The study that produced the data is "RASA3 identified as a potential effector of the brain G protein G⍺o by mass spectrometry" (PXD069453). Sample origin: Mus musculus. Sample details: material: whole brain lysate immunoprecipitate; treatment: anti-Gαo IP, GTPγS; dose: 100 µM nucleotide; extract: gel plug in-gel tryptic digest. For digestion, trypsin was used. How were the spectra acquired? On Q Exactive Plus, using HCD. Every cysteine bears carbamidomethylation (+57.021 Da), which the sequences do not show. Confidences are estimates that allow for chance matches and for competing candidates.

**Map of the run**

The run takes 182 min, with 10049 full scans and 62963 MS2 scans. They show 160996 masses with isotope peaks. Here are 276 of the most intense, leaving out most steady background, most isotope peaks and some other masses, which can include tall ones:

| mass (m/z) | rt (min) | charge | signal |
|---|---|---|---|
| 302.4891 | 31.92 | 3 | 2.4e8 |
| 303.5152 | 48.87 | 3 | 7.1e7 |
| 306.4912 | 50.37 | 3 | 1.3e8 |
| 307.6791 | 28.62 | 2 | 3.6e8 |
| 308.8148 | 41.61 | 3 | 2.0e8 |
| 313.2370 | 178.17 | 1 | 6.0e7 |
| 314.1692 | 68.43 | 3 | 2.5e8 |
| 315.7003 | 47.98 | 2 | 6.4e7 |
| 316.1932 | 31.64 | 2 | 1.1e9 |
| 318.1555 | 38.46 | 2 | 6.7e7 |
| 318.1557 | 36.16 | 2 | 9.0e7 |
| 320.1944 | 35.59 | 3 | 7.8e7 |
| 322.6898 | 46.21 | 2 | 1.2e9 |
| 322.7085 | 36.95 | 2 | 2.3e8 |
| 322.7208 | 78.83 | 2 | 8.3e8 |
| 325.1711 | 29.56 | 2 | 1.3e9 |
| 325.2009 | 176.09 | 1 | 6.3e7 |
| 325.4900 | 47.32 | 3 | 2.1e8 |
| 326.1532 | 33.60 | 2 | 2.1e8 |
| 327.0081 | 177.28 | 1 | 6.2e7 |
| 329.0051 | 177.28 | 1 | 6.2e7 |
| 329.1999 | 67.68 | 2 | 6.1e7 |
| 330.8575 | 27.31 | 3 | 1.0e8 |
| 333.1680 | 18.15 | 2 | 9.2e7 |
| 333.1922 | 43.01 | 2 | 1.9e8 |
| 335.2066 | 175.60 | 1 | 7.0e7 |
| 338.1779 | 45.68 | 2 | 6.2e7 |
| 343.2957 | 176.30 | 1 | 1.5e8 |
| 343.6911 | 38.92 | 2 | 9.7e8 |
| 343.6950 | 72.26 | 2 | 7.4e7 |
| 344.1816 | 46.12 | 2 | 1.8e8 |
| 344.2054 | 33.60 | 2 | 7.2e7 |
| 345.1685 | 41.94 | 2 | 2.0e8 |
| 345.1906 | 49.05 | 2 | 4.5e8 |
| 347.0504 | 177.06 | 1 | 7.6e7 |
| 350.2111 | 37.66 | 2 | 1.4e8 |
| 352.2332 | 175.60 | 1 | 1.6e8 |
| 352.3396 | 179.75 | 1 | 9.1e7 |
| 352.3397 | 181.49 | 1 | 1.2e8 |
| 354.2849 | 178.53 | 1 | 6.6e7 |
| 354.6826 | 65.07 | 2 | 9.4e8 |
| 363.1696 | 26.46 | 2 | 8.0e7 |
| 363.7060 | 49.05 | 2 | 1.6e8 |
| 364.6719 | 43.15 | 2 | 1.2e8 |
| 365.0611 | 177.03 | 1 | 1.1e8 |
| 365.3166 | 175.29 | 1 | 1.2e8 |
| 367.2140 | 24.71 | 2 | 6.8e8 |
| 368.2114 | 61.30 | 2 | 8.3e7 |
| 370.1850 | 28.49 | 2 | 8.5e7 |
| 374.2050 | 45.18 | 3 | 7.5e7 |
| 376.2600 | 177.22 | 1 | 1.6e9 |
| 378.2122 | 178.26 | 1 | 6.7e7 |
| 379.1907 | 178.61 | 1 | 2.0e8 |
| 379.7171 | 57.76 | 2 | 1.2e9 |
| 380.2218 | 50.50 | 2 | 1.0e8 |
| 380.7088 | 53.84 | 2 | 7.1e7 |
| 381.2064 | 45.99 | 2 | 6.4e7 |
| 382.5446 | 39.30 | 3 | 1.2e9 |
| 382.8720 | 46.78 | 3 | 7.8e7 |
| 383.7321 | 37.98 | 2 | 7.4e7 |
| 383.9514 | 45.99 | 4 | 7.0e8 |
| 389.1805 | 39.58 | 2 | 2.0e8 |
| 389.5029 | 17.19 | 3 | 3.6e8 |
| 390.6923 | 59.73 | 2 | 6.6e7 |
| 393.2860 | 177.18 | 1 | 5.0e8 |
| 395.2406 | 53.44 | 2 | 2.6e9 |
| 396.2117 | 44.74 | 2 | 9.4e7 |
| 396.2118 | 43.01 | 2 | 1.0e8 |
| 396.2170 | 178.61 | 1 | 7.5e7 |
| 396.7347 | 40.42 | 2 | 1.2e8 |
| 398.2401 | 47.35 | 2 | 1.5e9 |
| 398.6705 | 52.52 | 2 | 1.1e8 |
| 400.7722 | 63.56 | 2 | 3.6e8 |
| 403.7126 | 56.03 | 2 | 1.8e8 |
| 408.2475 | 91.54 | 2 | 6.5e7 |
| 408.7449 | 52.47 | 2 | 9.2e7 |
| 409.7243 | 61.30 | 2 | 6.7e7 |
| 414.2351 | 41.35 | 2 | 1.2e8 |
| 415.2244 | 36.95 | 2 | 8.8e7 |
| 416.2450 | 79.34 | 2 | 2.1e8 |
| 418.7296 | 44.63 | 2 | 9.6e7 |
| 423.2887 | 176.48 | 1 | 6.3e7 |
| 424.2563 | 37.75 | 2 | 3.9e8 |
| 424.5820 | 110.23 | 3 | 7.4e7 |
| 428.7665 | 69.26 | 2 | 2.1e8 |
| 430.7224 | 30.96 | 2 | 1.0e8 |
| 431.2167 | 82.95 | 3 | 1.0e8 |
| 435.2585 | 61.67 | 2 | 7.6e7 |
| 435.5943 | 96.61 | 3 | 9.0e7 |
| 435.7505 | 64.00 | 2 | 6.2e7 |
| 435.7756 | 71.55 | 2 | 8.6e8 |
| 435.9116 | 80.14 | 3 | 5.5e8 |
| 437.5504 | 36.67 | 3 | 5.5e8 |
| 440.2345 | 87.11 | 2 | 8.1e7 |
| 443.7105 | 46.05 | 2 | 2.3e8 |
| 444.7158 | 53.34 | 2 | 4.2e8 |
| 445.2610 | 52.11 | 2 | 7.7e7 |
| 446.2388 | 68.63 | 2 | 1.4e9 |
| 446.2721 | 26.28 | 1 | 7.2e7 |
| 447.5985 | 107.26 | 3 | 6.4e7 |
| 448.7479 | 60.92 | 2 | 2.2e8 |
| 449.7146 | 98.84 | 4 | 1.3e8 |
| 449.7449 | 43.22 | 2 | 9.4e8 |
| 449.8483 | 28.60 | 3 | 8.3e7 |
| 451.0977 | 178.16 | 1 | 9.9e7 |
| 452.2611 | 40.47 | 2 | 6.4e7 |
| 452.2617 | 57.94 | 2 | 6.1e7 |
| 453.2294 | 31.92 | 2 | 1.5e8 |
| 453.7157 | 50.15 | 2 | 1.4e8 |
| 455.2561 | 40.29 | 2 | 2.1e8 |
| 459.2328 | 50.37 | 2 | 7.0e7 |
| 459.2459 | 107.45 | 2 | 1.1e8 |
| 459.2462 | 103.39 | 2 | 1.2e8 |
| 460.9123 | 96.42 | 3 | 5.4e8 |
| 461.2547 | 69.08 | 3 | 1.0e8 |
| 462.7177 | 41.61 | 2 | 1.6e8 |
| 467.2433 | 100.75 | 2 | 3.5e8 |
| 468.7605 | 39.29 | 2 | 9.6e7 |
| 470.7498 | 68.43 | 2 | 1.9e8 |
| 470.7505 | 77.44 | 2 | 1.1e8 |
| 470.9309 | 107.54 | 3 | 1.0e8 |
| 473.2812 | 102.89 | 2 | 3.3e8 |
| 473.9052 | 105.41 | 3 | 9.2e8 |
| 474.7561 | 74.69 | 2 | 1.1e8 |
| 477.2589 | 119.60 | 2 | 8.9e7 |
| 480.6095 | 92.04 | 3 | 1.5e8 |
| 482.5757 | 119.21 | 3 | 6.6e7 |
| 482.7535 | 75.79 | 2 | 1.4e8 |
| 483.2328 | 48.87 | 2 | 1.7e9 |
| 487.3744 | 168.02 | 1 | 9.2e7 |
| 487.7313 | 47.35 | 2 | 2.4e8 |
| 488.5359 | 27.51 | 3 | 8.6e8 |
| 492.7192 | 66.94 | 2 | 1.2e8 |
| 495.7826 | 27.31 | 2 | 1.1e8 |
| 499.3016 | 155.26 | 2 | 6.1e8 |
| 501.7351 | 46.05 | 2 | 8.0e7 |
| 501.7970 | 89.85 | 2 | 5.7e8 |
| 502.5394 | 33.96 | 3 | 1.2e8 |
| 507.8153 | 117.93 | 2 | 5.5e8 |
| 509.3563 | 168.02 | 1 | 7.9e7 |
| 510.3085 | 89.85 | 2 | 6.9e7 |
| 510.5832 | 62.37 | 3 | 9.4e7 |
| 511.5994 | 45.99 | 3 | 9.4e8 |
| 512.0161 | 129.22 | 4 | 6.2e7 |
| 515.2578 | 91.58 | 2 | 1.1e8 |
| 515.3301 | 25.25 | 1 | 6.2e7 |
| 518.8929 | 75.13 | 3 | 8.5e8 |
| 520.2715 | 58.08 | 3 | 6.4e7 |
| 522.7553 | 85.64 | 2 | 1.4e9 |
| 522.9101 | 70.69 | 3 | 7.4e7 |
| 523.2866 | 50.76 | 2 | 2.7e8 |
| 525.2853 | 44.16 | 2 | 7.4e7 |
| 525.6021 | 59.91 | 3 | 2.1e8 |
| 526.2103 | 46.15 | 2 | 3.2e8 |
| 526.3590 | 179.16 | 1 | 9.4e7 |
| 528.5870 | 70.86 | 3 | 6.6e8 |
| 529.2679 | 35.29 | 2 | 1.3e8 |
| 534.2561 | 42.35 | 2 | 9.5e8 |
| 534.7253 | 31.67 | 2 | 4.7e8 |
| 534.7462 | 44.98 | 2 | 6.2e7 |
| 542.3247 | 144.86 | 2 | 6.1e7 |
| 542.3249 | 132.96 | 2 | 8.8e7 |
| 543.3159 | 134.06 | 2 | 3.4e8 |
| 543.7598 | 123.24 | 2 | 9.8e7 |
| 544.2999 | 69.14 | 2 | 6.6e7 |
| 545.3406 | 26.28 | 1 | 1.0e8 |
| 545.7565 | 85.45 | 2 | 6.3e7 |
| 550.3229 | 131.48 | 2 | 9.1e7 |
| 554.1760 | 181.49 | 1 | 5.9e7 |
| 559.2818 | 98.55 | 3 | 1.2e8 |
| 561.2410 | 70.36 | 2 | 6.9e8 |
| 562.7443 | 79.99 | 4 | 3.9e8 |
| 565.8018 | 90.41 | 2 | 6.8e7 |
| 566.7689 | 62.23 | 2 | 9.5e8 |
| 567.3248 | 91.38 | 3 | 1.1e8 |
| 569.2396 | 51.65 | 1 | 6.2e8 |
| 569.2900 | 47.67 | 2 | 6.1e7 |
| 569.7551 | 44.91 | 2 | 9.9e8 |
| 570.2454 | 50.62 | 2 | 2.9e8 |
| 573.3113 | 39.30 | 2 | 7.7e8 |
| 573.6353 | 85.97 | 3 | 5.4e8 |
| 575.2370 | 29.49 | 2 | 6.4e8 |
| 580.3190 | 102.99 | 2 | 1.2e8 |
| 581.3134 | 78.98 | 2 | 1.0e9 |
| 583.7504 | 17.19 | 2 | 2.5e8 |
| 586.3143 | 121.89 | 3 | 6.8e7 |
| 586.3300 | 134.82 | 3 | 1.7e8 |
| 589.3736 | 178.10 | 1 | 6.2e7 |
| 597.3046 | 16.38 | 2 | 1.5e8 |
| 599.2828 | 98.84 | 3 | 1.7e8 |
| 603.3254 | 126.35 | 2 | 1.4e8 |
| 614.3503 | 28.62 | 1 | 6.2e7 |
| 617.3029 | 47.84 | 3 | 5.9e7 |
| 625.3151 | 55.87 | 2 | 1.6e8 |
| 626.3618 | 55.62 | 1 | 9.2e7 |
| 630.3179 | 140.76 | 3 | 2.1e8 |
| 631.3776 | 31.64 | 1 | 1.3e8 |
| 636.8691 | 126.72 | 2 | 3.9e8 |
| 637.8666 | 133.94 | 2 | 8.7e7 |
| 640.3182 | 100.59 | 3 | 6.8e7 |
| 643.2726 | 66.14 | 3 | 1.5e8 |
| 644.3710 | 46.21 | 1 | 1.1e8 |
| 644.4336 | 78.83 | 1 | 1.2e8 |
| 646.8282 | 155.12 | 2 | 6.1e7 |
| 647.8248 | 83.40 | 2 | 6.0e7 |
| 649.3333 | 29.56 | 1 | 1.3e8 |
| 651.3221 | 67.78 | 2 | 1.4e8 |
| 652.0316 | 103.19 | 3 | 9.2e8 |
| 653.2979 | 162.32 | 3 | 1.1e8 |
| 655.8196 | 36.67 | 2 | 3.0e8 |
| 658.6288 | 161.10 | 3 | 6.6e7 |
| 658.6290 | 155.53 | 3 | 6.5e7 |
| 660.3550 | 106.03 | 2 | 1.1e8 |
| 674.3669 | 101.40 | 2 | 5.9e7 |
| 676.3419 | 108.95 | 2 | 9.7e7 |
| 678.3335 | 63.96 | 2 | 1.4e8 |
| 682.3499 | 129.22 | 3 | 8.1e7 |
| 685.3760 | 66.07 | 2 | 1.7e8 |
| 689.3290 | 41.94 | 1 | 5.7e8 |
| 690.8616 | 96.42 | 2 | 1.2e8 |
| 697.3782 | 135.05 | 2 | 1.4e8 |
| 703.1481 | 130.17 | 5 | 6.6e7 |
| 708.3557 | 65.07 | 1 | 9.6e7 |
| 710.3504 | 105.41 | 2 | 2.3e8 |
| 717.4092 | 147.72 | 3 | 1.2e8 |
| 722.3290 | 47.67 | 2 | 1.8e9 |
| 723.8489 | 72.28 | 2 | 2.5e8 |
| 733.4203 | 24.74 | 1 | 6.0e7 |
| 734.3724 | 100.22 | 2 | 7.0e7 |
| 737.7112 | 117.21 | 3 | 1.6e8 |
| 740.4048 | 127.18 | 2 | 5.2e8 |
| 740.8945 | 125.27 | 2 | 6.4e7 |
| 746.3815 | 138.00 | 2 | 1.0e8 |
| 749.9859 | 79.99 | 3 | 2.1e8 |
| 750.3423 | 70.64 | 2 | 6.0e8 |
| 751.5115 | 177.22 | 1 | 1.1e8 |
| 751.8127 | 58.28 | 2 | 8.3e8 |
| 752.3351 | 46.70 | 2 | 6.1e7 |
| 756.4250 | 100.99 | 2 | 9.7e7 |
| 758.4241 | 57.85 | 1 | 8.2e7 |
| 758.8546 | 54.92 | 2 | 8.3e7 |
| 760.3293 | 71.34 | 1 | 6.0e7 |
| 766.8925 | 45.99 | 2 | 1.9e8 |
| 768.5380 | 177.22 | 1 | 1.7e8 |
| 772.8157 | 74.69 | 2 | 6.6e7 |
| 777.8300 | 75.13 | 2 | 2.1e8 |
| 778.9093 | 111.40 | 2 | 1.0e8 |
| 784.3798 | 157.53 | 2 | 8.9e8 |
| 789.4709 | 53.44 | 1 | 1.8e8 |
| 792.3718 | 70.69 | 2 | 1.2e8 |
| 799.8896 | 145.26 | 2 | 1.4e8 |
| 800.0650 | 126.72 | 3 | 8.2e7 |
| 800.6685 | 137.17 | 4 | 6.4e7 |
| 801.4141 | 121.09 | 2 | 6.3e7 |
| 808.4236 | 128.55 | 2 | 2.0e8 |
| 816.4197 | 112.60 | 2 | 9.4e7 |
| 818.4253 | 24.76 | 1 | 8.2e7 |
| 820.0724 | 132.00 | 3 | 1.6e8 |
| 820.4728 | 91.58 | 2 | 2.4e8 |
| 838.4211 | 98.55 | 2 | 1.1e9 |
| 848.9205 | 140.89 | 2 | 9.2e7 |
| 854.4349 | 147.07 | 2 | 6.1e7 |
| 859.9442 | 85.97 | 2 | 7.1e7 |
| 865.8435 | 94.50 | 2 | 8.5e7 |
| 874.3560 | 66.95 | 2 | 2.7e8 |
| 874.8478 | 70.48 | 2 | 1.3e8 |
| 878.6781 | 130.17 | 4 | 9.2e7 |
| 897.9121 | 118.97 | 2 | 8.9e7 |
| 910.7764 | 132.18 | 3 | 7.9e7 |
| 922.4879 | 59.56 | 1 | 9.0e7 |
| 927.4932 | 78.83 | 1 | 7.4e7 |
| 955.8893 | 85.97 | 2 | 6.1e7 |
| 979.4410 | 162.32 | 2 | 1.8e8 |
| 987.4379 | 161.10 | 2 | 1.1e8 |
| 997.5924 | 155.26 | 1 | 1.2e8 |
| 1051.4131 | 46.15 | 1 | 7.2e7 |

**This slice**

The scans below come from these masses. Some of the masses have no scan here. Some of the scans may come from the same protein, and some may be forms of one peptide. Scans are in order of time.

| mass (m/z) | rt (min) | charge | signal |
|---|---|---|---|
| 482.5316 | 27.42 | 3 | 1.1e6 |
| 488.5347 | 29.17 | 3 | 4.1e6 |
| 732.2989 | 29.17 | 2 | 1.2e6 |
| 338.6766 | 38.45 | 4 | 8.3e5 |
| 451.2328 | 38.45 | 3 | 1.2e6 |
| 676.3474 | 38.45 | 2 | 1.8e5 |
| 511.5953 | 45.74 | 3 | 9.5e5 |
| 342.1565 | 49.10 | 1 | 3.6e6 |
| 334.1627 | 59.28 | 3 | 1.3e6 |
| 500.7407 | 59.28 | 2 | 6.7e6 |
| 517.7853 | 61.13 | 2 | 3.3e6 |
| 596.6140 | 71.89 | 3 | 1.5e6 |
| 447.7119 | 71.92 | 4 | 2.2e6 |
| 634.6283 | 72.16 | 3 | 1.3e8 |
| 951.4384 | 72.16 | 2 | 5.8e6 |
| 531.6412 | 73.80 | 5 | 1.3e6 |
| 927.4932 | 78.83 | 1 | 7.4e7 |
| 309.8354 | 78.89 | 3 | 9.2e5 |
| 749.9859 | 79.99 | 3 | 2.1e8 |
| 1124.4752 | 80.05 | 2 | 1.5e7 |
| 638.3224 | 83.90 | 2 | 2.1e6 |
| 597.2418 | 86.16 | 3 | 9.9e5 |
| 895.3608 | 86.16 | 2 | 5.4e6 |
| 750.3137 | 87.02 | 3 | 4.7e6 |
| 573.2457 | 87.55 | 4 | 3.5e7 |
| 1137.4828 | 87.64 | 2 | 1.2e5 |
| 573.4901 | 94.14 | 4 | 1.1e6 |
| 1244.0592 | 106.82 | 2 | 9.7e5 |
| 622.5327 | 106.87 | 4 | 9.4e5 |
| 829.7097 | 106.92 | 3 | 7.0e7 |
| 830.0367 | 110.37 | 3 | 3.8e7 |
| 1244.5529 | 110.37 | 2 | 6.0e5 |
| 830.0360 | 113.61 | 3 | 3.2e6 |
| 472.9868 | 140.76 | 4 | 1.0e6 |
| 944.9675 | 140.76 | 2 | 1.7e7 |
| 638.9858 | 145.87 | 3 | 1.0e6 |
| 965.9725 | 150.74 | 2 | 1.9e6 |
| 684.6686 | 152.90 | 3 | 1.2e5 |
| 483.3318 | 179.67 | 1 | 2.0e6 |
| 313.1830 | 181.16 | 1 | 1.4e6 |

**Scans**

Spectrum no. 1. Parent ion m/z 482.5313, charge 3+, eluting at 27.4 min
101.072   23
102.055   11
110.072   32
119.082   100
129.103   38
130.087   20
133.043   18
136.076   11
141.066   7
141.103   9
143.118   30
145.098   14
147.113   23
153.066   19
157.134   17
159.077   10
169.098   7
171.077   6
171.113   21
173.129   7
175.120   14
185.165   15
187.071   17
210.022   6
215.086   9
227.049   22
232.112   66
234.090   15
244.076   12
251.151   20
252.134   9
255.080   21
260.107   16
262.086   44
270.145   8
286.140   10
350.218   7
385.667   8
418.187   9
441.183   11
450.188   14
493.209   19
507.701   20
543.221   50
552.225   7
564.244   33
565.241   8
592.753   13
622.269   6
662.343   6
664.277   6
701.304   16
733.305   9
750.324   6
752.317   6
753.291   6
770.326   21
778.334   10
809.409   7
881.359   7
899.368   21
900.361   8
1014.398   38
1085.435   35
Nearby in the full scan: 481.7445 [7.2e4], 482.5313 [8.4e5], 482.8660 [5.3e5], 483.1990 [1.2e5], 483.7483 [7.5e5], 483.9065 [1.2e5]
Rank 1: TCVADES[-18.0106]HAGCEK [fairly confident]
Assigned peaks:
  147.113 y1
  493.209 y4
  564.244 y5
  701.304 y6
  770.326 y7
  385.667 y7^2
  899.368 y8
  450.188 y8^2
  1014.398 y9
  507.701 y9^2
  1085.435 y10
  543.221 y10^2
  592.753 y11^2
  262.086 b2
  129.103 y1-H2O
  130.087 y1-NH3
  752.317 y7-H2O
  881.359 y8-H2O
  441.183 y8-H2O^2
  244.076 b2-H2O
  234.090 a2
  143.118 internal VA-CO
  159.077 internal AD-CO
  171.113 internal VA
  187.071 internal AD
  232.112 internal CV-CO
  260.107 internal CV
  286.140 internal VAD
  102.055 immonium E
  110.072 immonium H
  133.043 immonium C(cam)

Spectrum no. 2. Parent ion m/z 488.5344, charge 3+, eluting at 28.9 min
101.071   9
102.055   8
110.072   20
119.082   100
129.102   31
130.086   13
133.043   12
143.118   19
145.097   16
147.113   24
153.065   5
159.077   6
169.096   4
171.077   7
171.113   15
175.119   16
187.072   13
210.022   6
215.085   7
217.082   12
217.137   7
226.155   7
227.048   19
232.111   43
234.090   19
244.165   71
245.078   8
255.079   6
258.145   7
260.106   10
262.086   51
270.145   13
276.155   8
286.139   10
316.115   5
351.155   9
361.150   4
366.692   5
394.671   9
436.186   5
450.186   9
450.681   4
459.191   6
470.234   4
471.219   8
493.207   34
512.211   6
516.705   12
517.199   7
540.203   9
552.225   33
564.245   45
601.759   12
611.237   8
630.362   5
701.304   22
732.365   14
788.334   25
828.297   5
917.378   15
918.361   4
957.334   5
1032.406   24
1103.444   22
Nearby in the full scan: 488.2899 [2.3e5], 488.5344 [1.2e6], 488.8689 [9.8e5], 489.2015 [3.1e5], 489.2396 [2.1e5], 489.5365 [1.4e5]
Against scan 1, the neutral mass is about 18.01 Da heavier. The peaks in common include that scan's b2, y1, y4, y5 and y6. Moved by the same mass, divided by the ion's charge: scan 1's y7 to 788.334, y7^2 to 394.671, y8 to 917.378, y8^2 to 459.191, y9 to 1032.406.
Rank 1: TCVADESHAGCEK [confident]
Assigned peaks:
  147.113 y1
  276.155 y2
  436.186 y3
  493.207 y4
  564.245 y5
  701.304 y6
  351.155 y6^2
  788.334 y7
  394.671 y7^2
  917.378 y8
  459.191 y8^2
  1032.406 y9
  516.705 y9^2
  1103.444 y10
  552.225 y10^2
  601.759 y11^2
  262.086 b2
  361.150 b3
  450.681 b8^2
  129.102 y1-H2O
  130.086 y1-NH3
  258.145 y2-H2O
  450.186 y8-H2O^2
  234.090 a2
  143.118 internal VA-CO
  159.077 internal AD-CO
  171.113 internal VA
  187.072 internal AD
  217.082 internal ES
  232.111 internal CV-CO
  245.078 internal DE
  260.106 internal CV
  286.139 internal VAD
  316.115 internal ADE
  102.055 immonium E
  110.072 immonium H
  133.043 immonium C(cam)

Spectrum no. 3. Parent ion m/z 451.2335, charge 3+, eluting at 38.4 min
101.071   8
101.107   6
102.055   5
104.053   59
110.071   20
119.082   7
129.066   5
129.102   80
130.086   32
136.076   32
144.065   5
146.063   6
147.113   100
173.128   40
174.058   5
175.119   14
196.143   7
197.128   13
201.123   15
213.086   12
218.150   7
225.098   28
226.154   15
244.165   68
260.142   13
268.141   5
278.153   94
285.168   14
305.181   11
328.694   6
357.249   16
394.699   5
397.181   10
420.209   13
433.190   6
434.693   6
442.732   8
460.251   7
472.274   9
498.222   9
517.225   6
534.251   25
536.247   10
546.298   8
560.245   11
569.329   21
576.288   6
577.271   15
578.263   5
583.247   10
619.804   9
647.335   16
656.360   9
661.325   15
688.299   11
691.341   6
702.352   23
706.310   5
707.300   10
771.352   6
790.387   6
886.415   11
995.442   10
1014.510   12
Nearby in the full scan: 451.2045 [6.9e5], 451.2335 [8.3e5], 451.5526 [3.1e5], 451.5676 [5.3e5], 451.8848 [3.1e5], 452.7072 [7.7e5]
Rank 1: LSHKDDSPDLPK [confident]
Assigned peaks:
  147.113 y1
  244.165 y2
  357.249 y3
  472.274 y4
  569.329 y5
  285.168 y5^2
  656.360 y6
  886.415 y8
  1014.510 y9
  576.288 y10^2
  619.804 y11^2
  201.123 b2
  995.442 b9
  498.222 b9^2
  129.102 y1-H2O
  130.086 y1-NH3
  226.154 y2-H2O
  173.128 a2
  101.107 immonium K
  110.071 immonium H

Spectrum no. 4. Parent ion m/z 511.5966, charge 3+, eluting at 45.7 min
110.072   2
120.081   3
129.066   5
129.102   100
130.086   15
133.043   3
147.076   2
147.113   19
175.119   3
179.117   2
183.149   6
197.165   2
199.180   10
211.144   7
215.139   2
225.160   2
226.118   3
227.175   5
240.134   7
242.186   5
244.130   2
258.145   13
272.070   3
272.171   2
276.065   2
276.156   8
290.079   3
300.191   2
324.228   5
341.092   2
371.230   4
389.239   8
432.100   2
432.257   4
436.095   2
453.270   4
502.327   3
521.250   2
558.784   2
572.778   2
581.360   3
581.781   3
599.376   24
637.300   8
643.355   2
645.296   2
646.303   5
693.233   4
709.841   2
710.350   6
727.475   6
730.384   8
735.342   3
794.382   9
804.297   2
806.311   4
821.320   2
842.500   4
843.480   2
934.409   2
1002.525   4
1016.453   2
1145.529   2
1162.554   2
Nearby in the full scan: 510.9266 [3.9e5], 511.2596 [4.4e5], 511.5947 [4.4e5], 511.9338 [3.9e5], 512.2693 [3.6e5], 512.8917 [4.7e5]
Rank 1: LKECCDKPLLEK [confident]
Assigned peaks:
  147.113 y1
  276.156 y2
  389.239 y3
  502.327 y4
  599.376 y5
  300.191 y5^2
  727.475 y6
  842.500 y7
  1002.525 y8
  1162.554 y9
  581.781 y9^2
  646.303 y10^2
  710.350 y11^2
  242.186 b2
  371.230 b3
  806.311 b6
  934.409 b7
  572.778 b9^2
  129.102 y1-H2O
  130.086 y1-NH3
  258.145 y2-H2O
  581.360 y5-H2O
  1145.529 y9-NH3
  637.300 y10-H2O^2
  225.160 b2-NH3
  324.228 internal PLL
  436.095 internal CCD
  453.270 internal PLLE
  133.043 immonium C(cam)

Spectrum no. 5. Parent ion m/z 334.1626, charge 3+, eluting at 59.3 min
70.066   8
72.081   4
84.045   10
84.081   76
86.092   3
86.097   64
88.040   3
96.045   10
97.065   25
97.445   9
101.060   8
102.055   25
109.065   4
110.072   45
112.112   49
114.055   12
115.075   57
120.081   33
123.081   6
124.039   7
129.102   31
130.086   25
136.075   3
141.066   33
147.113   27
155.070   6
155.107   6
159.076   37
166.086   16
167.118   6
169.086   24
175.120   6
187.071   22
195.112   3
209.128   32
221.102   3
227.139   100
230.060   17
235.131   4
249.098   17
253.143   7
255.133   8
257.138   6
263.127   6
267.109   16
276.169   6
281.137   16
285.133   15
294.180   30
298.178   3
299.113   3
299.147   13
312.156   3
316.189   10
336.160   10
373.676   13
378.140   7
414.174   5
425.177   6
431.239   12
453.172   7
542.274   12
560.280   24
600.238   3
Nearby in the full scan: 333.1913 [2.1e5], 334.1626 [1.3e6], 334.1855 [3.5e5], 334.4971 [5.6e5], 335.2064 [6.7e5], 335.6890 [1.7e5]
Rank 1: [+26.0157]-DLGEEHFK [fairly confident]
Assigned peaks:
  147.113 y1
  294.180 y2
  431.239 y3
  560.280 y4
  373.676 y6^2
  255.133 b2
  312.156 b3
  129.102 y1-H2O
  130.086 y1-NH3
  276.169 y2-H2O
  542.274 y4-H2O
  336.160 y5-H2O^2
  114.055 a1
  227.139 a2
  414.174 internal EHF
  453.172 internal GEEH
  84.045 immonium E-H2O
  84.081 immonium K-NH3
  86.097 immonium L/I
  88.040 immonium D
  102.055 immonium E
  110.072 immonium H
  120.081 immonium F

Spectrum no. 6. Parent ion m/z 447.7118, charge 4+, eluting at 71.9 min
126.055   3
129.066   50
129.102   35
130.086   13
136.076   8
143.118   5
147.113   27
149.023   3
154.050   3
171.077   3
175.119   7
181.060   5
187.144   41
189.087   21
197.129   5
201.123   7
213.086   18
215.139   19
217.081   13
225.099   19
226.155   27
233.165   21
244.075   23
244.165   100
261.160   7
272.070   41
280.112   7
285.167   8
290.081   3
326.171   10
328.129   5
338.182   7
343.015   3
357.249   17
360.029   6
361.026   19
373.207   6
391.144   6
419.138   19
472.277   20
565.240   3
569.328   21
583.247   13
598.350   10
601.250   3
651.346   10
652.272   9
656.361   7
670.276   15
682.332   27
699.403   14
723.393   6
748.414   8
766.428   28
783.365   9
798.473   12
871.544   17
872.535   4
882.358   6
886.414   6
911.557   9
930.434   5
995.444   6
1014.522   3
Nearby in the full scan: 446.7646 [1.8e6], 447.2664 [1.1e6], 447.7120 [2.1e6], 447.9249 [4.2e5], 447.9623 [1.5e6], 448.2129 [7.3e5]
Compared with scan 3, this peptide measures about 436.14 Da heavier. Recurring here: that scan's y1, y2, y3, y4, y5, y5^2, y6 and y8.
Rank 1: ECFLSHKDDSPDLPK [confident]
Assigned peaks:
  147.113 y1
  244.165 y2
  357.249 y3
  472.277 y4
  569.328 y5
  285.167 y5^2
  656.361 y6
  886.414 y8
  290.081 b2
  129.102 y1-H2O
  130.086 y1-NH3
  226.155 y2-H2O
  272.070 b2-H2O
  419.138 b3-H2O
  601.250 b10-H2O^2
  326.171 internal PDL
  338.182 internal LSH

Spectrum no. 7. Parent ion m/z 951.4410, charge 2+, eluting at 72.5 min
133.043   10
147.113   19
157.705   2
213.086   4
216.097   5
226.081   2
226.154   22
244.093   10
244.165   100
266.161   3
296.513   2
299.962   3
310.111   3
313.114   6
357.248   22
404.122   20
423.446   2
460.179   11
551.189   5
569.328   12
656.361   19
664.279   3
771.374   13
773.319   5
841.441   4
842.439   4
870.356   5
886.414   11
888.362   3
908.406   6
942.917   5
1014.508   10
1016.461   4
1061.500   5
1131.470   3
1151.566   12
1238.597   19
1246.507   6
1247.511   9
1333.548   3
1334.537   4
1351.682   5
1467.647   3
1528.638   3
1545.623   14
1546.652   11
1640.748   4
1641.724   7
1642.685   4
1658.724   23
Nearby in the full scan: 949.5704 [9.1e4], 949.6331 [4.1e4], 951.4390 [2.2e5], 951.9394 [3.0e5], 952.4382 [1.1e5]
Against scan 6, this peptide measures about 114.05 Da heavier. The peaks in common include that scan's y1, y2, y3, y5, y6 and y8. Moved by the same mass: that scan's b2 to 404.122 (b3 here).
Rank 1: NECFLSHKDDSPDLPK [confident]
Assigned peaks:
  147.113 y1
  244.165 y2
  357.248 y3
  569.328 y5
  656.361 y6
  886.414 y8
  1014.508 y9
  1151.566 y10
  1238.597 y11
  1351.682 y12
  244.093 b2
  404.122 b3
  551.189 b4
  664.279 b5
  888.362 b7
  1016.461 b8
  1246.507 b10
  1333.548 b11
  1545.623 b13
  773.319 b13^2
  1658.724 b14
  226.154 y2-H2O
  226.081 b2-H2O
  870.356 b7-H2O
  216.097 a2
  942.917 prec-NH3^2
  213.086 internal PD
  266.161 internal HK
  133.043 immonium C(cam)
  1247.511 b10 13C

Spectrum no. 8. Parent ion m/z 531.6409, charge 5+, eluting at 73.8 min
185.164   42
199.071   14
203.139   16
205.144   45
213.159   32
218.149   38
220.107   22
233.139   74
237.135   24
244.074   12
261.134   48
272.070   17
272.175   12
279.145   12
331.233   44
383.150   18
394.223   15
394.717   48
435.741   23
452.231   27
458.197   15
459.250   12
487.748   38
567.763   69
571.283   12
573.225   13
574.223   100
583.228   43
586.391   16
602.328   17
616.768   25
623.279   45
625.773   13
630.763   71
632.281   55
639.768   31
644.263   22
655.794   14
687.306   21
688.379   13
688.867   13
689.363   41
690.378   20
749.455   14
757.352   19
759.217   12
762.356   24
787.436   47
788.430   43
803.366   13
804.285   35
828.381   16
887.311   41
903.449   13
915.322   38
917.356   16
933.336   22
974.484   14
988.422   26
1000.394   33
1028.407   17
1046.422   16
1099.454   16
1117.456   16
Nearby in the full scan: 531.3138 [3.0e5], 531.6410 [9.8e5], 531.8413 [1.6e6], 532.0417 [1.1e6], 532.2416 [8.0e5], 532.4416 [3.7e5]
Rank 1: [+42.0106]-VHKECCHGDLLECADDRADLAK [doubtful]
Assigned peaks:
  218.149 y2
  331.233 y3
  788.430 y7
  394.717 y7^2
  903.449 y8
  452.231 y8^2
  974.484 y9
  487.748 y9^2
  567.763 y10^2
  632.281 y11^2
  279.145 b2
  583.228 b9^2
  639.768 b10^2
  623.279 y11-H2O^2
  261.134 b2-H2O
  574.223 b9-H2O^2
  630.763 b10-H2O^2
  687.306 b11-H2O^2
  458.197 internal ADDR

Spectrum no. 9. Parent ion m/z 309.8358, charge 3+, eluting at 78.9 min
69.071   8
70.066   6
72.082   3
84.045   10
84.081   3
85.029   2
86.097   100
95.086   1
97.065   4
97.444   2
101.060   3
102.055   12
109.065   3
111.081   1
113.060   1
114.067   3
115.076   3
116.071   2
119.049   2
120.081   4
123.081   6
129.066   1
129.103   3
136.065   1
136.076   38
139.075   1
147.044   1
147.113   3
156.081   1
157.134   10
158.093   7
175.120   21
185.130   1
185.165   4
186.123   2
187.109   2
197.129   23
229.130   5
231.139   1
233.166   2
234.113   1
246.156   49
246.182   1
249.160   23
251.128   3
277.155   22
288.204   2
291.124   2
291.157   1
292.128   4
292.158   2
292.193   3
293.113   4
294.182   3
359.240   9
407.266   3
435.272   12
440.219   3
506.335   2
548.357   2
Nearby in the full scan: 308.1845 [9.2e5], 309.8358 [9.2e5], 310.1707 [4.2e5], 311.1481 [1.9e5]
Rank 1: YLYEIAR [fairly confident]
Assigned peaks:
  175.120 y1
  246.156 y2
  359.240 y3
  277.155 b2
  440.219 b3
  158.093 y1-NH3
  229.130 y2-NH3
  249.160 a2
  157.134 internal IA-CO
  185.130 internal IA
  293.113 internal YE
  84.045 immonium E-H2O
  86.097 immonium L/I
  102.055 immonium E
  136.076 immonium Y

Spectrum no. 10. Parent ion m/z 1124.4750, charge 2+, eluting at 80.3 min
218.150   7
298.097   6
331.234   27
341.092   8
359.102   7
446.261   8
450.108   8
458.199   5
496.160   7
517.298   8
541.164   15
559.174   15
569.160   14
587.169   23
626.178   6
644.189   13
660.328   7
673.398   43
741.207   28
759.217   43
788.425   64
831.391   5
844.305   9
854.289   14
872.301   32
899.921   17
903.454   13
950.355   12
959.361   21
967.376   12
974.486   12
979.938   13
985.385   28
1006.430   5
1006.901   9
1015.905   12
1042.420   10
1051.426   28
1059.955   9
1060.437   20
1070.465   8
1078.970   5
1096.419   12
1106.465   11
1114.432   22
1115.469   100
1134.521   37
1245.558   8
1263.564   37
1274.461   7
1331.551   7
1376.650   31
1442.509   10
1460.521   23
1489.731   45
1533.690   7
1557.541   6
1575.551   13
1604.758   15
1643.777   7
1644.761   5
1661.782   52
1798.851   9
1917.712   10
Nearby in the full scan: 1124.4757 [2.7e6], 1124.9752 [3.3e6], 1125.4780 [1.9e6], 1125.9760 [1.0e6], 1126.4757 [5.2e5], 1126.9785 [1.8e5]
Rank 1: ECCHGDLLECADDRADLAK [confident]
Assigned peaks:
  218.150 y2
  331.234 y3
  446.261 y4
  517.298 y5
  673.398 y6
  788.425 y7
  903.454 y8
  974.486 y9
  1134.521 y10
  1263.564 y11
  1376.650 y12
  1489.731 y13
  1604.758 y14
  1661.782 y15
  831.391 y15^2
  1798.851 y16
  899.921 y16^2
  979.938 y17^2
  1059.955 y18^2
  450.108 b3
  587.169 b4
  644.189 b5
  759.217 b6
  872.301 b7
  985.385 b8
  1114.432 b9
  1274.461 b10
  1460.521 b12
  1575.551 b13
  1917.712 b16
  959.361 b16^2
  1015.905 b17^2
  1051.426 b18^2
  1245.558 y11-H2O
  1643.777 y15-H2O
  1644.761 y15-NH3
  569.160 b4-H2O
  626.178 b5-H2O
  741.207 b6-H2O
  854.289 b7-H2O
  967.376 b8-H2O
  1096.419 b9-H2O
  1442.509 b12-H2O
  1557.541 b13-H2O
  950.355 b16-H2O^2
  1006.901 b17-H2O^2
  1042.420 b18-H2O^2
  559.174 a4
  844.305 a7
  1115.469 prec-H2O^2
  298.097 internal CH
  458.199 internal ADDR

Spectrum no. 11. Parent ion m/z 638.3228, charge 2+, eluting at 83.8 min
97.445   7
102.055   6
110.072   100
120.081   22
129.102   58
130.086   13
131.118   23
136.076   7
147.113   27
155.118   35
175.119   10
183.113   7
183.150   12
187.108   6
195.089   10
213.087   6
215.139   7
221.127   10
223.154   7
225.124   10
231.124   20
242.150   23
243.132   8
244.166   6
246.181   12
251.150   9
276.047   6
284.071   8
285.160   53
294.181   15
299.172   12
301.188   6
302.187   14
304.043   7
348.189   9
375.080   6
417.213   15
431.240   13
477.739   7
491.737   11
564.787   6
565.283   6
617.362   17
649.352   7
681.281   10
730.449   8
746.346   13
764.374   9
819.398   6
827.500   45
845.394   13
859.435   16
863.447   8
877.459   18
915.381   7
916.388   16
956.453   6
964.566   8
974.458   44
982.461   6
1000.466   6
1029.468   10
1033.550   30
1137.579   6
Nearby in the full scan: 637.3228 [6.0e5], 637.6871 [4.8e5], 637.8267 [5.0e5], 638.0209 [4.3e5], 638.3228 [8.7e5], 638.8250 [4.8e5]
Relative to scan 5, this peptide measures about 275.17 Da heavier. Shared peaks include that scan's y1, y2 and y3.
Rank 1: [+26.0157]-FKDLGEEHFK [tentative]
Assigned peaks:
  147.113 y1
  294.181 y2
  431.240 y3
  746.346 y6
  859.435 y7
  974.458 y8
  302.187 b2
  417.213 b3
  982.461 b8
  491.737 b8^2
  129.102 y1-H2O
  130.086 y1-NH3
  956.453 y8-H2O
  285.160 b2-NH3
  102.055 immonium E
  110.072 immonium H
  120.081 immonium F

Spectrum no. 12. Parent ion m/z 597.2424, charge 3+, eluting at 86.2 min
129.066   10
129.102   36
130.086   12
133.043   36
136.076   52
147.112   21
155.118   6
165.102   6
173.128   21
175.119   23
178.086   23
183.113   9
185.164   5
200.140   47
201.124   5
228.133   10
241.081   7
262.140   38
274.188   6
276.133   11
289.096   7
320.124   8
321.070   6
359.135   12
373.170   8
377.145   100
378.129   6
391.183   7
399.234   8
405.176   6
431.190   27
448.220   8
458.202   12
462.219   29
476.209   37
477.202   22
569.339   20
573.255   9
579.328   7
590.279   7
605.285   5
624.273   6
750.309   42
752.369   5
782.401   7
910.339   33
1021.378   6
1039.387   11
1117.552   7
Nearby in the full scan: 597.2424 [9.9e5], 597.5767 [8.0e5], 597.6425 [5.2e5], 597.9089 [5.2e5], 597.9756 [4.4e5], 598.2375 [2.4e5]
Rank 1: [+42.0106]-YNGVFQECCQAEDK [fairly confident]
Assigned peaks:
  147.112 y1
  262.140 y2
  391.183 y3
  462.219 y4
  590.279 y5
  750.309 y6
  910.339 y7
  1039.387 y8
  320.124 b2
  377.145 b3
  476.209 b4
  129.102 y1-H2O
  130.086 y1-NH3
  373.170 y3-H2O
  573.255 y5-NH3
  1021.378 y8-H2O
  359.135 b3-H2O
  458.202 b4-H2O
  178.086 a1
  448.220 a4
  276.133 internal FQ
  289.096 internal CQ
  321.070 internal CC
  405.176 internal FQE
  133.043 immonium C(cam)
  136.076 immonium Y

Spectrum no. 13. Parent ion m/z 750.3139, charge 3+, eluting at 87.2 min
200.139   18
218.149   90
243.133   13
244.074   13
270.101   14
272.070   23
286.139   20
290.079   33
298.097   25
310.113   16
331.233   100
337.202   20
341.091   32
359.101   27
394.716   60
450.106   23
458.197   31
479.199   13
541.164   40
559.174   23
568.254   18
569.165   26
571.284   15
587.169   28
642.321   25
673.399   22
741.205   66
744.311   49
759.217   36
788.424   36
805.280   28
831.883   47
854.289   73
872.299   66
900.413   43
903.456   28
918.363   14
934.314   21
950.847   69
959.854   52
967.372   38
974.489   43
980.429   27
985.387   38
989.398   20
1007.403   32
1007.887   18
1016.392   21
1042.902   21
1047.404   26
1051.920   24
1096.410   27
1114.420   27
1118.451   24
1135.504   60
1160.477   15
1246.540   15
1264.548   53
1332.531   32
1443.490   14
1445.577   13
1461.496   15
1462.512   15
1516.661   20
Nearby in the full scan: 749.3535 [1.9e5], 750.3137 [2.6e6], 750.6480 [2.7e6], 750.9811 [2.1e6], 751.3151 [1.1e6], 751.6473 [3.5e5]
Rank 1: no reliable match

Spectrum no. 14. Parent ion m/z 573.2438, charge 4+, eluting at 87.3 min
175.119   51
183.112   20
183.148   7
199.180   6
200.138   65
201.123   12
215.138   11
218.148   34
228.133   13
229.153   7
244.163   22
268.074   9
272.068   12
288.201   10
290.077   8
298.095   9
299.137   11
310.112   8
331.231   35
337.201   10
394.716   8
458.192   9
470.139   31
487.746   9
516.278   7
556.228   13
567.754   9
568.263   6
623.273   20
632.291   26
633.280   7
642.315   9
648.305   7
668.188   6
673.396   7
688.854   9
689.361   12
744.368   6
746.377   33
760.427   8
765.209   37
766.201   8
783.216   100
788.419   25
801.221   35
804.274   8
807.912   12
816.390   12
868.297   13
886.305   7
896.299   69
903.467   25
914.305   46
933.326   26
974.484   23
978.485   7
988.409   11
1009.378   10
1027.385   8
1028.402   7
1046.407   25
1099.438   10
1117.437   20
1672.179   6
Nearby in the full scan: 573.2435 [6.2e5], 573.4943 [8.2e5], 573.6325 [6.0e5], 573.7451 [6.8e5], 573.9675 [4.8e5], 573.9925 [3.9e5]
Rank 1: no reliable match

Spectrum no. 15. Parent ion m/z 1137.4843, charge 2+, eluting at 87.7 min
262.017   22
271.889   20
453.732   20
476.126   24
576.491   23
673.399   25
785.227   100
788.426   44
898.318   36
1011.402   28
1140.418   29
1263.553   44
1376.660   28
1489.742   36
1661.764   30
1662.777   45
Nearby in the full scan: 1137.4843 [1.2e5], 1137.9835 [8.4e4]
Rank 1: [+26.0157]-ECCHGDLLECADDRADLAK [tentative]
Assigned peaks:
  673.399 y6
  788.426 y7
  1263.553 y11
  1376.660 y12
  1489.742 y13
  1661.764 y15
  476.126 b3
  785.227 b6
  898.318 b7
  1011.402 b8
  1662.777 y15 13C

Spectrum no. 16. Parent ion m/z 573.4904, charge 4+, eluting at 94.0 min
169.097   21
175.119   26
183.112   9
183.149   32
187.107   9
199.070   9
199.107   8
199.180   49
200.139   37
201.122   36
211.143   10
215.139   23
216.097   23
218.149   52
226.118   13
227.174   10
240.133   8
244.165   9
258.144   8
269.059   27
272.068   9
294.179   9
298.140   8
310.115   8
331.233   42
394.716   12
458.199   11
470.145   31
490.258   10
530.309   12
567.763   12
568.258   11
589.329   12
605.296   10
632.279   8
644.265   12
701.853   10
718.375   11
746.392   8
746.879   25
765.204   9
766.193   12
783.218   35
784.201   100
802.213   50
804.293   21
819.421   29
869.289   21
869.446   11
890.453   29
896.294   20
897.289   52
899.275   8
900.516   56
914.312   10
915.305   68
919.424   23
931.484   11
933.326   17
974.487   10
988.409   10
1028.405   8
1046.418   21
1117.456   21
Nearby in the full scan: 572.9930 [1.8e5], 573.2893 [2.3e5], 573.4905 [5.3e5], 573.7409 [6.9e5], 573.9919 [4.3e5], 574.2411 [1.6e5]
Rank 1: [+43.0058]-ECCHGDLLECADDRADLAK [doubtful]
Assigned peaks:
  218.149 y2
  331.233 y3
  394.716 y7^2
  974.487 y9
  567.763 y10^2
  632.279 y11^2
  802.213 b6
  915.305 b7
  1028.405 b8
  200.139 y2-H2O
  201.122 y2-NH3
  784.201 b6-H2O
  897.289 b7-H2O
  310.115 internal HGD
  458.199 internal ADDR
  470.145 internal CHGD

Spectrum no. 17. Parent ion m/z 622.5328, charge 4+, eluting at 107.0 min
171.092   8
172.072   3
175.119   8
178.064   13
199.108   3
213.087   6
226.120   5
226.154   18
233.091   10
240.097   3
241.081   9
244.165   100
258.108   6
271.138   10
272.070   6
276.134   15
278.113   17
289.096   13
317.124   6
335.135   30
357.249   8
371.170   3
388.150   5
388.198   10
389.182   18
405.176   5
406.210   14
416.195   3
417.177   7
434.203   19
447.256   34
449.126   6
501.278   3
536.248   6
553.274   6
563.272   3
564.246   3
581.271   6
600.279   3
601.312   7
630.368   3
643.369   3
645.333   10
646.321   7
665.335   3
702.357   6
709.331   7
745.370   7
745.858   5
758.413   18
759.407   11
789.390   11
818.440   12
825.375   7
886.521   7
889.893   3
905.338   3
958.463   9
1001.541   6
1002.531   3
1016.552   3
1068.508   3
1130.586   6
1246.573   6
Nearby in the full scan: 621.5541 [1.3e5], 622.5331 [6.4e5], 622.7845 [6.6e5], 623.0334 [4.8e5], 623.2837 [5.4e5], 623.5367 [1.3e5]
Rank 1: YNGVFQECCQAEDKGACLLPK [confident]
Assigned peaks:
  244.165 y2
  357.249 y3
  630.368 y5
  758.413 y7
  886.521 y8
  1001.541 y9
  501.278 y9^2
  1130.586 y10
  601.312 y11^2
  665.335 y12^2
  745.370 y13^2
  825.375 y14^2
  889.893 y15^2
  278.113 b2
  335.135 b3
  434.203 b4
  581.271 b5
  709.331 b6
  226.154 y2-H2O
  317.124 b3-H2O
  416.195 b4-H2O
  417.177 b4-NH3
  564.246 b5-NH3
  406.210 a4
  553.274 a5
  172.072 internal NG
  240.097 internal QE-H2O
  258.108 internal QE
  271.138 internal NGV
  276.134 internal FQ
  289.096 internal CQ
  405.176 internal FQE
  449.126 internal CCQ

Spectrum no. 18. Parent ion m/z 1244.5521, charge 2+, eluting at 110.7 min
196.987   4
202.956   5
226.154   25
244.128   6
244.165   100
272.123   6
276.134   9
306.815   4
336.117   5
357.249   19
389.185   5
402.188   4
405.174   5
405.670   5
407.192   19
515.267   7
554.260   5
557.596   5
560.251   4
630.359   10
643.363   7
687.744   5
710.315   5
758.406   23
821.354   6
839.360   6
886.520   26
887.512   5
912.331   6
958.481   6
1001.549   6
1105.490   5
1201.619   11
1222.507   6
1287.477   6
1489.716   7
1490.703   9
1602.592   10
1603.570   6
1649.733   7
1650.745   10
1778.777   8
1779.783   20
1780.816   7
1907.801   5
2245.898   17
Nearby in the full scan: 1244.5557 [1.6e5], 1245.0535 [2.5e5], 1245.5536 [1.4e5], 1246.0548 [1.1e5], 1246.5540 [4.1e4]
Against scan 17, the neutral mass is about 0.99 Da heavier. Recurring here: scan 17's y2, y3, y5, y8 and y9. Moved by the same mass: that scan's b3 to 336.117, b6 to 710.315.
Rank 1: YN[+0.9840]GVFQECCQAEDKGACLLPK [confident]
Assigned peaks:
  244.165 y2
  357.249 y3
  630.359 y5
  886.520 y8
  1001.549 y9
  1201.619 y11
  1489.716 y13
  1649.733 y14
  1778.777 y15
  1105.490 y19^2
  336.117 b3
  710.315 b6
  839.360 b7
  1287.477 b10
  1602.592 b13
  226.154 y2-H2O
  821.354 b7-H2O
  244.128 internal DK
  272.123 internal N[+0.9840]GV
  276.134 internal FQ
  405.174 internal FQE
  1650.745 y14 13C

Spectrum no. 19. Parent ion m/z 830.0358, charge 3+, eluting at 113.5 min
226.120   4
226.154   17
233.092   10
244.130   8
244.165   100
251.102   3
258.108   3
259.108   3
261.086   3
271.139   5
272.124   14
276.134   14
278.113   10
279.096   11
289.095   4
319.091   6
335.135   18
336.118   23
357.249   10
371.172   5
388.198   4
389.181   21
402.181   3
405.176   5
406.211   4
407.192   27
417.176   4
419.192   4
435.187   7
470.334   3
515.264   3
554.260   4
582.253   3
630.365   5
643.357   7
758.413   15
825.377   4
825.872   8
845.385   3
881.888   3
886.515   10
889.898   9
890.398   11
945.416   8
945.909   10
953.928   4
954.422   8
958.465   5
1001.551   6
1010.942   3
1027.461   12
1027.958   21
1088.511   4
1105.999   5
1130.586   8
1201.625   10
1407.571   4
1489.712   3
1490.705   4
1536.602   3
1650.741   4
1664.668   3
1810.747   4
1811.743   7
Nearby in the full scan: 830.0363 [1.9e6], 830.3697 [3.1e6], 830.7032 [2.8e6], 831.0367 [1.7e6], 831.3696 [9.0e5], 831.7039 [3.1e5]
Same neutral mass as scan 18, at another charge, but 3 min later. Shared peaks include scan 18's b3, y2, y3, y5, y8, y9, y11 and y13.
Rank 1: YN[+0.9840]GVFQECCQAEDKGACLLPK [leaning]
Assigned peaks:
  244.165 y2
  357.249 y3
  470.334 y4
  630.365 y5
  758.413 y7
  886.515 y8
  1001.551 y9
  1130.586 y10
  1201.625 y11
  1489.712 y13
  825.377 y14^2
  889.898 y15^2
  953.928 y16^2
  1027.461 y17^2
  279.096 b2
  336.118 b3
  435.187 b4
  582.253 b5
  226.154 y2-H2O
  945.416 y16-NH3^2
  261.086 b2-H2O
  319.091 b3-NH3
  417.176 b4-H2O
  251.102 a2
  407.192 a4
  554.260 a5
  244.130 internal DK
  258.108 internal QE
  272.124 internal N[+0.9840]GV
  276.134 internal FQ
  289.095 internal CQ
  402.181 internal GACL
  405.176 internal FQE
  419.192 internal N[+0.9840]GVF
  825.872 y14^2 13C
  890.398 y15^2 13C
  945.909 y16-NH3^2 13C
  954.422 y16^2 13C
  1027.958 y17^2 13C
  1490.705 y13 13C

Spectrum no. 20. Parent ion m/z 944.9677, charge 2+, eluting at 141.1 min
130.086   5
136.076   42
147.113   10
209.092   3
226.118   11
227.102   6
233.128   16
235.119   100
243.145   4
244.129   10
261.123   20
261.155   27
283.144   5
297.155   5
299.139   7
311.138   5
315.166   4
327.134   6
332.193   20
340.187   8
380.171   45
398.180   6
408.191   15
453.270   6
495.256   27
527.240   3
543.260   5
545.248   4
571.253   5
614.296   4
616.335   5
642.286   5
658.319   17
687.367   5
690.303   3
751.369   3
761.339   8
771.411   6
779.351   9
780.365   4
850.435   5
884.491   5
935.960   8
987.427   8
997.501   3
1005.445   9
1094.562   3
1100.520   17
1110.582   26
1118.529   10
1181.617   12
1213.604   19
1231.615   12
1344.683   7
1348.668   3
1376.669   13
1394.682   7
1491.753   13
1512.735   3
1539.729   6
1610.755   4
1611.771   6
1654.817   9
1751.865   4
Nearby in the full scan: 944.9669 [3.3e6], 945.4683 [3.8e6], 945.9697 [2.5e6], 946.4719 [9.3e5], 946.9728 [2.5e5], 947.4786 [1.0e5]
Rank 1: HPYFYAPELLYYANK [confident]
Assigned peaks:
  147.113 y1
  261.155 y2
  332.193 y3
  495.256 y4
  658.319 y5
  884.491 y7
  1110.582 y9
  1181.617 y10
  1344.683 y11
  1491.753 y12
  1654.817 y13
  1751.865 y14
  235.119 b2
  398.180 b3
  545.248 b4
  779.351 b6
  1005.445 b8
  1118.529 b9
  1231.615 b10
  1394.682 b11
  130.086 y1-NH3
  243.145 y2-H2O
  244.129 y2-NH3
  315.166 y3-NH3
  380.171 b3-H2O
  527.240 b4-H2O
  690.303 b5-H2O
  761.339 b6-H2O
  987.427 b8-H2O
  1100.520 b9-H2O
  1213.604 b10-H2O
  1376.669 b11-H2O
  1539.729 b12-H2O
  1610.755 b13-H2O
  935.960 prec-H2O^2
  209.092 internal PE-H2O
  227.102 internal PE
  233.128 internal PY-CO
  261.123 internal PY
  283.144 internal YF-CO
  299.139 internal YY-CO
  311.138 internal YF
  327.134 internal YY
  340.187 internal PEL
  408.191 internal PYF
  453.270 internal PELL
  571.253 internal PYFY
  616.335 internal PELLY
  136.076 immonium Y
  1611.771 b13-H2O 13C

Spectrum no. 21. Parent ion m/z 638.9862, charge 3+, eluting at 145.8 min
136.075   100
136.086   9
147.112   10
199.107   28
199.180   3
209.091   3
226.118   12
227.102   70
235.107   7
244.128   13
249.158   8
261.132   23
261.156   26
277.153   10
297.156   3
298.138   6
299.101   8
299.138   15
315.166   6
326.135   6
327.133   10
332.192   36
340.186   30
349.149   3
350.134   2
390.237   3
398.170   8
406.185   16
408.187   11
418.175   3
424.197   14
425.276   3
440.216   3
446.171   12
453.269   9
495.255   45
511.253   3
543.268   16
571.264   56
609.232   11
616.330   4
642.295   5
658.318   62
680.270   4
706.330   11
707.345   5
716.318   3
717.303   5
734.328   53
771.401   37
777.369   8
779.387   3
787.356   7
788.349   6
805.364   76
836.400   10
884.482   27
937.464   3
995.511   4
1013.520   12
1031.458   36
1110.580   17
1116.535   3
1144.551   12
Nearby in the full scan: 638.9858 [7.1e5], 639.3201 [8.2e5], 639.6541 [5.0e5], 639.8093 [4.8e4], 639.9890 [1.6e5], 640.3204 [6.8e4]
Relative to scan 20, this peptide measures about 26.02 Da heavier. The peaks in common include that scan's y1, y2, y3, y4, y5, y7 and y9. Moved by the same mass: scan 20's b2 to 261.132, b3 to 424.197, b4 to 571.264, b6 to 805.364, b8 to 1031.458.
Rank 1: [+26.0157]-HPYFYAPELLYYANK [leaning]
Assigned peaks:
  147.112 y1
  261.156 y2
  332.192 y3
  495.255 y4
  658.318 y5
  771.401 y6
  884.482 y7
  1013.520 y8
  1110.580 y9
  261.132 b2
  424.197 b3
  571.264 b4
  734.328 b5
  805.364 b6
  1031.458 b8
  1144.551 b9
  244.128 y2-NH3
  315.166 y3-NH3
  995.511 y8-H2O
  406.185 b3-H2O
  716.318 b5-H2O
  787.356 b6-H2O
  136.086 a1
  543.268 a4
  706.330 a5
  777.369 a6
  199.107 internal PE-CO
  209.091 internal PE-H2O
  227.102 internal PE
  235.107 internal YA
  249.158 internal LY-CO
  277.153 internal LY
  298.138 internal APE
  299.138 internal YY-CO
  327.133 internal YY
  340.186 internal PEL
  349.149 internal YAN
  390.237 internal LLY
  398.170 internal YYA
  408.187 internal PYF
  440.216 internal LYY
  453.269 internal PELL
  511.253 internal LYYA
  616.330 internal PELLY
  642.295 internal PYFYA
  136.075 immonium Y

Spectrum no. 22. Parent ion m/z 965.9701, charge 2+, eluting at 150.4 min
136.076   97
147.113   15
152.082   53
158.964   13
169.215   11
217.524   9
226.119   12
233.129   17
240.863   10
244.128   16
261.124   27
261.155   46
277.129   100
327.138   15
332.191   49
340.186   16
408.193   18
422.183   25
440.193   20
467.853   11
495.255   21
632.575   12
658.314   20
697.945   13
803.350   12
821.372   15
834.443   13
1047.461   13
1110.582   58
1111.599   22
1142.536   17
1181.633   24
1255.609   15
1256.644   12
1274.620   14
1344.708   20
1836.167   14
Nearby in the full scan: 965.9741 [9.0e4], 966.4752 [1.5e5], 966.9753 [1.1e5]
Rank 1: [+42.0106]-HPYFYAPELLYYANK [tentative]
Assigned peaks:
  147.113 y1
  261.155 y2
  332.191 y3
  495.255 y4
  658.314 y5
  1110.582 y9
  1181.633 y10
  277.129 b2
  440.193 b3
  821.372 b6
  1047.461 b8
  244.128 y2-NH3
  422.183 b3-H2O
  803.350 b6-H2O
  1142.536 b9-H2O
  1255.609 b10-H2O
  152.082 a1
  233.129 internal PY-CO
  261.124 internal PY
  340.186 internal PEL
  408.193 internal PYF
  136.076 immonium Y

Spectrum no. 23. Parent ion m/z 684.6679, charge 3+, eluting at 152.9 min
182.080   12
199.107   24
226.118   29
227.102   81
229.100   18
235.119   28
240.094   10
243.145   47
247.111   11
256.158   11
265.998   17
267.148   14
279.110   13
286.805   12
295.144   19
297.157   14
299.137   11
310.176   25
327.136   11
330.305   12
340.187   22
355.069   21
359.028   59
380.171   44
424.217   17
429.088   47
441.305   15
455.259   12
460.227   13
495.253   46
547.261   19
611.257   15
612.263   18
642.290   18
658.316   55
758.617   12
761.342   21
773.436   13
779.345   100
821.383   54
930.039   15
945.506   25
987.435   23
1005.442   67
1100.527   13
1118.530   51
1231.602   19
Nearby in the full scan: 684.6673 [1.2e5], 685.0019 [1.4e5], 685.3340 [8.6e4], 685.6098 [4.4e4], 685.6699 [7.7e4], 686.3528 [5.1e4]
Compared with scan 20, this peptide measures about 163.06 Da heavier. Recurring here: scan 20's b2, b6, b8, b9 and b10. Moved by the same mass: scan 20's y1 to 310.176 (y2 here), y2 to 424.217 (y3 here), y3 to 495.253 (y4 here), y4 to 658.316 (y5 here), y5 to 821.383 (y6 here).
Rank 1: HPYFYAPELLYYANKY [confident]
Assigned peaks:
  182.080 y1
  310.176 y2
  424.217 y3
  495.253 y4
  658.316 y5
  821.383 y6
  235.119 b2
  779.345 b6
  1005.442 b8
  1118.530 b9
  1231.602 b10
  380.171 b3-H2O
  761.342 b6-H2O
  987.435 b8-H2O
  1100.527 b9-H2O
  199.107 internal PE-CO
  227.102 internal PE
  243.145 internal NK
  340.187 internal PEL
  642.290 internal PYFYA

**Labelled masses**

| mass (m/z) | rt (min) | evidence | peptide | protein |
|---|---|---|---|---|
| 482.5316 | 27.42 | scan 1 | TCVADES[-18.0106]HAGCEK | ALB of Bos taurus, a contaminant |
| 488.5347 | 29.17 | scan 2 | TCVADESHAGCEK | ALB of Bos taurus, a contaminant |
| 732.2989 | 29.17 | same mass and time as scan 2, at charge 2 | TCVADESHAGCEK | ALB of Bos taurus, a contaminant |
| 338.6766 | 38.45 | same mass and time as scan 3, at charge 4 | LSHKDDSPDLPK | ALB of Bos taurus, a contaminant |
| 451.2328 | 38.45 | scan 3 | LSHKDDSPDLPK | ALB of Bos taurus, a contaminant |
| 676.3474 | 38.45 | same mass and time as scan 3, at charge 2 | LSHKDDSPDLPK | ALB of Bos taurus, a contaminant |
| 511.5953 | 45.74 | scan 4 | LKECCDKPLLEK | ALB of Bos taurus, a contaminant |
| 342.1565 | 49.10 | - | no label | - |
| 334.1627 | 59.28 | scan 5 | [+26.0157]-DLGEEHFK | ALB of Bos taurus, a contaminant |
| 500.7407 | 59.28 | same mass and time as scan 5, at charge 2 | [+26.0157]-DLGEEHFK | ALB of Bos taurus, a contaminant |
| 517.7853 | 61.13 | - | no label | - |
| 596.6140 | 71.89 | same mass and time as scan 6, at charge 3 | ECFLSHKDDSPDLPK | ALB of Bos taurus, a contaminant |
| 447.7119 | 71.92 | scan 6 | ECFLSHKDDSPDLPK | ALB of Bos taurus, a contaminant |
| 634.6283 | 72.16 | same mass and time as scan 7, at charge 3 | NECFLSHKDDSPDLPK | ALB of Bos taurus, a contaminant |
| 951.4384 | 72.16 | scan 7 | NECFLSHKDDSPDLPK | ALB of Bos taurus, a contaminant |
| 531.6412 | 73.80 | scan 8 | [+42.0106]-VHKECCHGDLLECADDRADLAK (only a guess) | ALB of Bos taurus, a contaminant, if the peptide is right |
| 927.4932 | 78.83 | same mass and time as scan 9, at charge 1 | YLYEIAR | ALB of Bos taurus, a contaminant |
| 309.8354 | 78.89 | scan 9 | YLYEIAR | ALB of Bos taurus, a contaminant |
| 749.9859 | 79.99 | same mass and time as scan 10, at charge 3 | ECCHGDLLECADDRADLAK | ALB of Bos taurus, a contaminant |
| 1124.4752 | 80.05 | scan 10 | ECCHGDLLECADDRADLAK | ALB of Bos taurus, a contaminant |
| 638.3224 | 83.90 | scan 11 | [+26.0157]-FKDLGEEHFK (uncertain) | ALB of Bos taurus, a contaminant, if the peptide is right |
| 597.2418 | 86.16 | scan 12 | [+42.0106]-YNGVFQECCQAEDK | ALB of Bos taurus, a contaminant |
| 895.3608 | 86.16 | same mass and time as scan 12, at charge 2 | [+42.0106]-YNGVFQECCQAEDK | ALB of Bos taurus, a contaminant |
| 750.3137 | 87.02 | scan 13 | no label | - |
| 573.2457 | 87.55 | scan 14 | no label | - |
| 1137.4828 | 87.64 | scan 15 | [+26.0157]-ECCHGDLLECADDRADLAK (only a guess) | ALB of Bos taurus, a contaminant, if the peptide is right |
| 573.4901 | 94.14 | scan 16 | [+43.0058]-ECCHGDLLECADDRADLAK (only a guess) | ALB of Bos taurus, a contaminant, if the peptide is right |
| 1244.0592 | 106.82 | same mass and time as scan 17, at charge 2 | YNGVFQECCQAEDKGACLLPK | ALB of Bos taurus, a contaminant |
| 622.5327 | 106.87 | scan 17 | YNGVFQECCQAEDKGACLLPK | ALB of Bos taurus, a contaminant |
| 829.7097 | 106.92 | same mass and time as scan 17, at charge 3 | YNGVFQECCQAEDKGACLLPK | ALB of Bos taurus, a contaminant |
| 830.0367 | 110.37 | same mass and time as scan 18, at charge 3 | YN[+0.9840]GVFQECCQAEDKGACLLPK | ALB of Bos taurus, a contaminant |
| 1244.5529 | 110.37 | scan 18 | YN[+0.9840]GVFQECCQAEDKGACLLPK | ALB of Bos taurus, a contaminant |
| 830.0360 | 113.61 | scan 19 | YN[+0.9840]GVFQECCQAEDKGACLLPK (uncertain) | ALB of Bos taurus, a contaminant, if the peptide is right |
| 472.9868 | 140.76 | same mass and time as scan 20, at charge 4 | HPYFYAPELLYYANK | ALB of Bos taurus, a contaminant |
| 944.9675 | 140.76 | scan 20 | HPYFYAPELLYYANK | ALB of Bos taurus, a contaminant |
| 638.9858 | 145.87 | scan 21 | [+26.0157]-HPYFYAPELLYYANK (uncertain) | ALB of Bos taurus, a contaminant, if the peptide is right |
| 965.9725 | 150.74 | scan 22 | [+42.0106]-HPYFYAPELLYYANK (only a guess) | ALB of Bos taurus, a contaminant, if the peptide is right |
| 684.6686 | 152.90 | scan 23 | HPYFYAPELLYYANKY | ALB of Bos taurus, a contaminant |
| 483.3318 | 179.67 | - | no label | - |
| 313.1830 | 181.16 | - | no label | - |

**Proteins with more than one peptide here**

- Scans 1, 2, 3, 4, 5, 6, 7, 9, 10, 12, 17, 18, 20 and 23: 12 peptides of Albumin (ALB, P02769, Bos taurus), a common contaminant. These scans cover residues 37-44, 76-88, 123-138, 161-167, 169-204, 267-285 and 298-309 of its 607 residues. Scans 8, 11, 15, 16, 19, 21 and 22 may belong here too.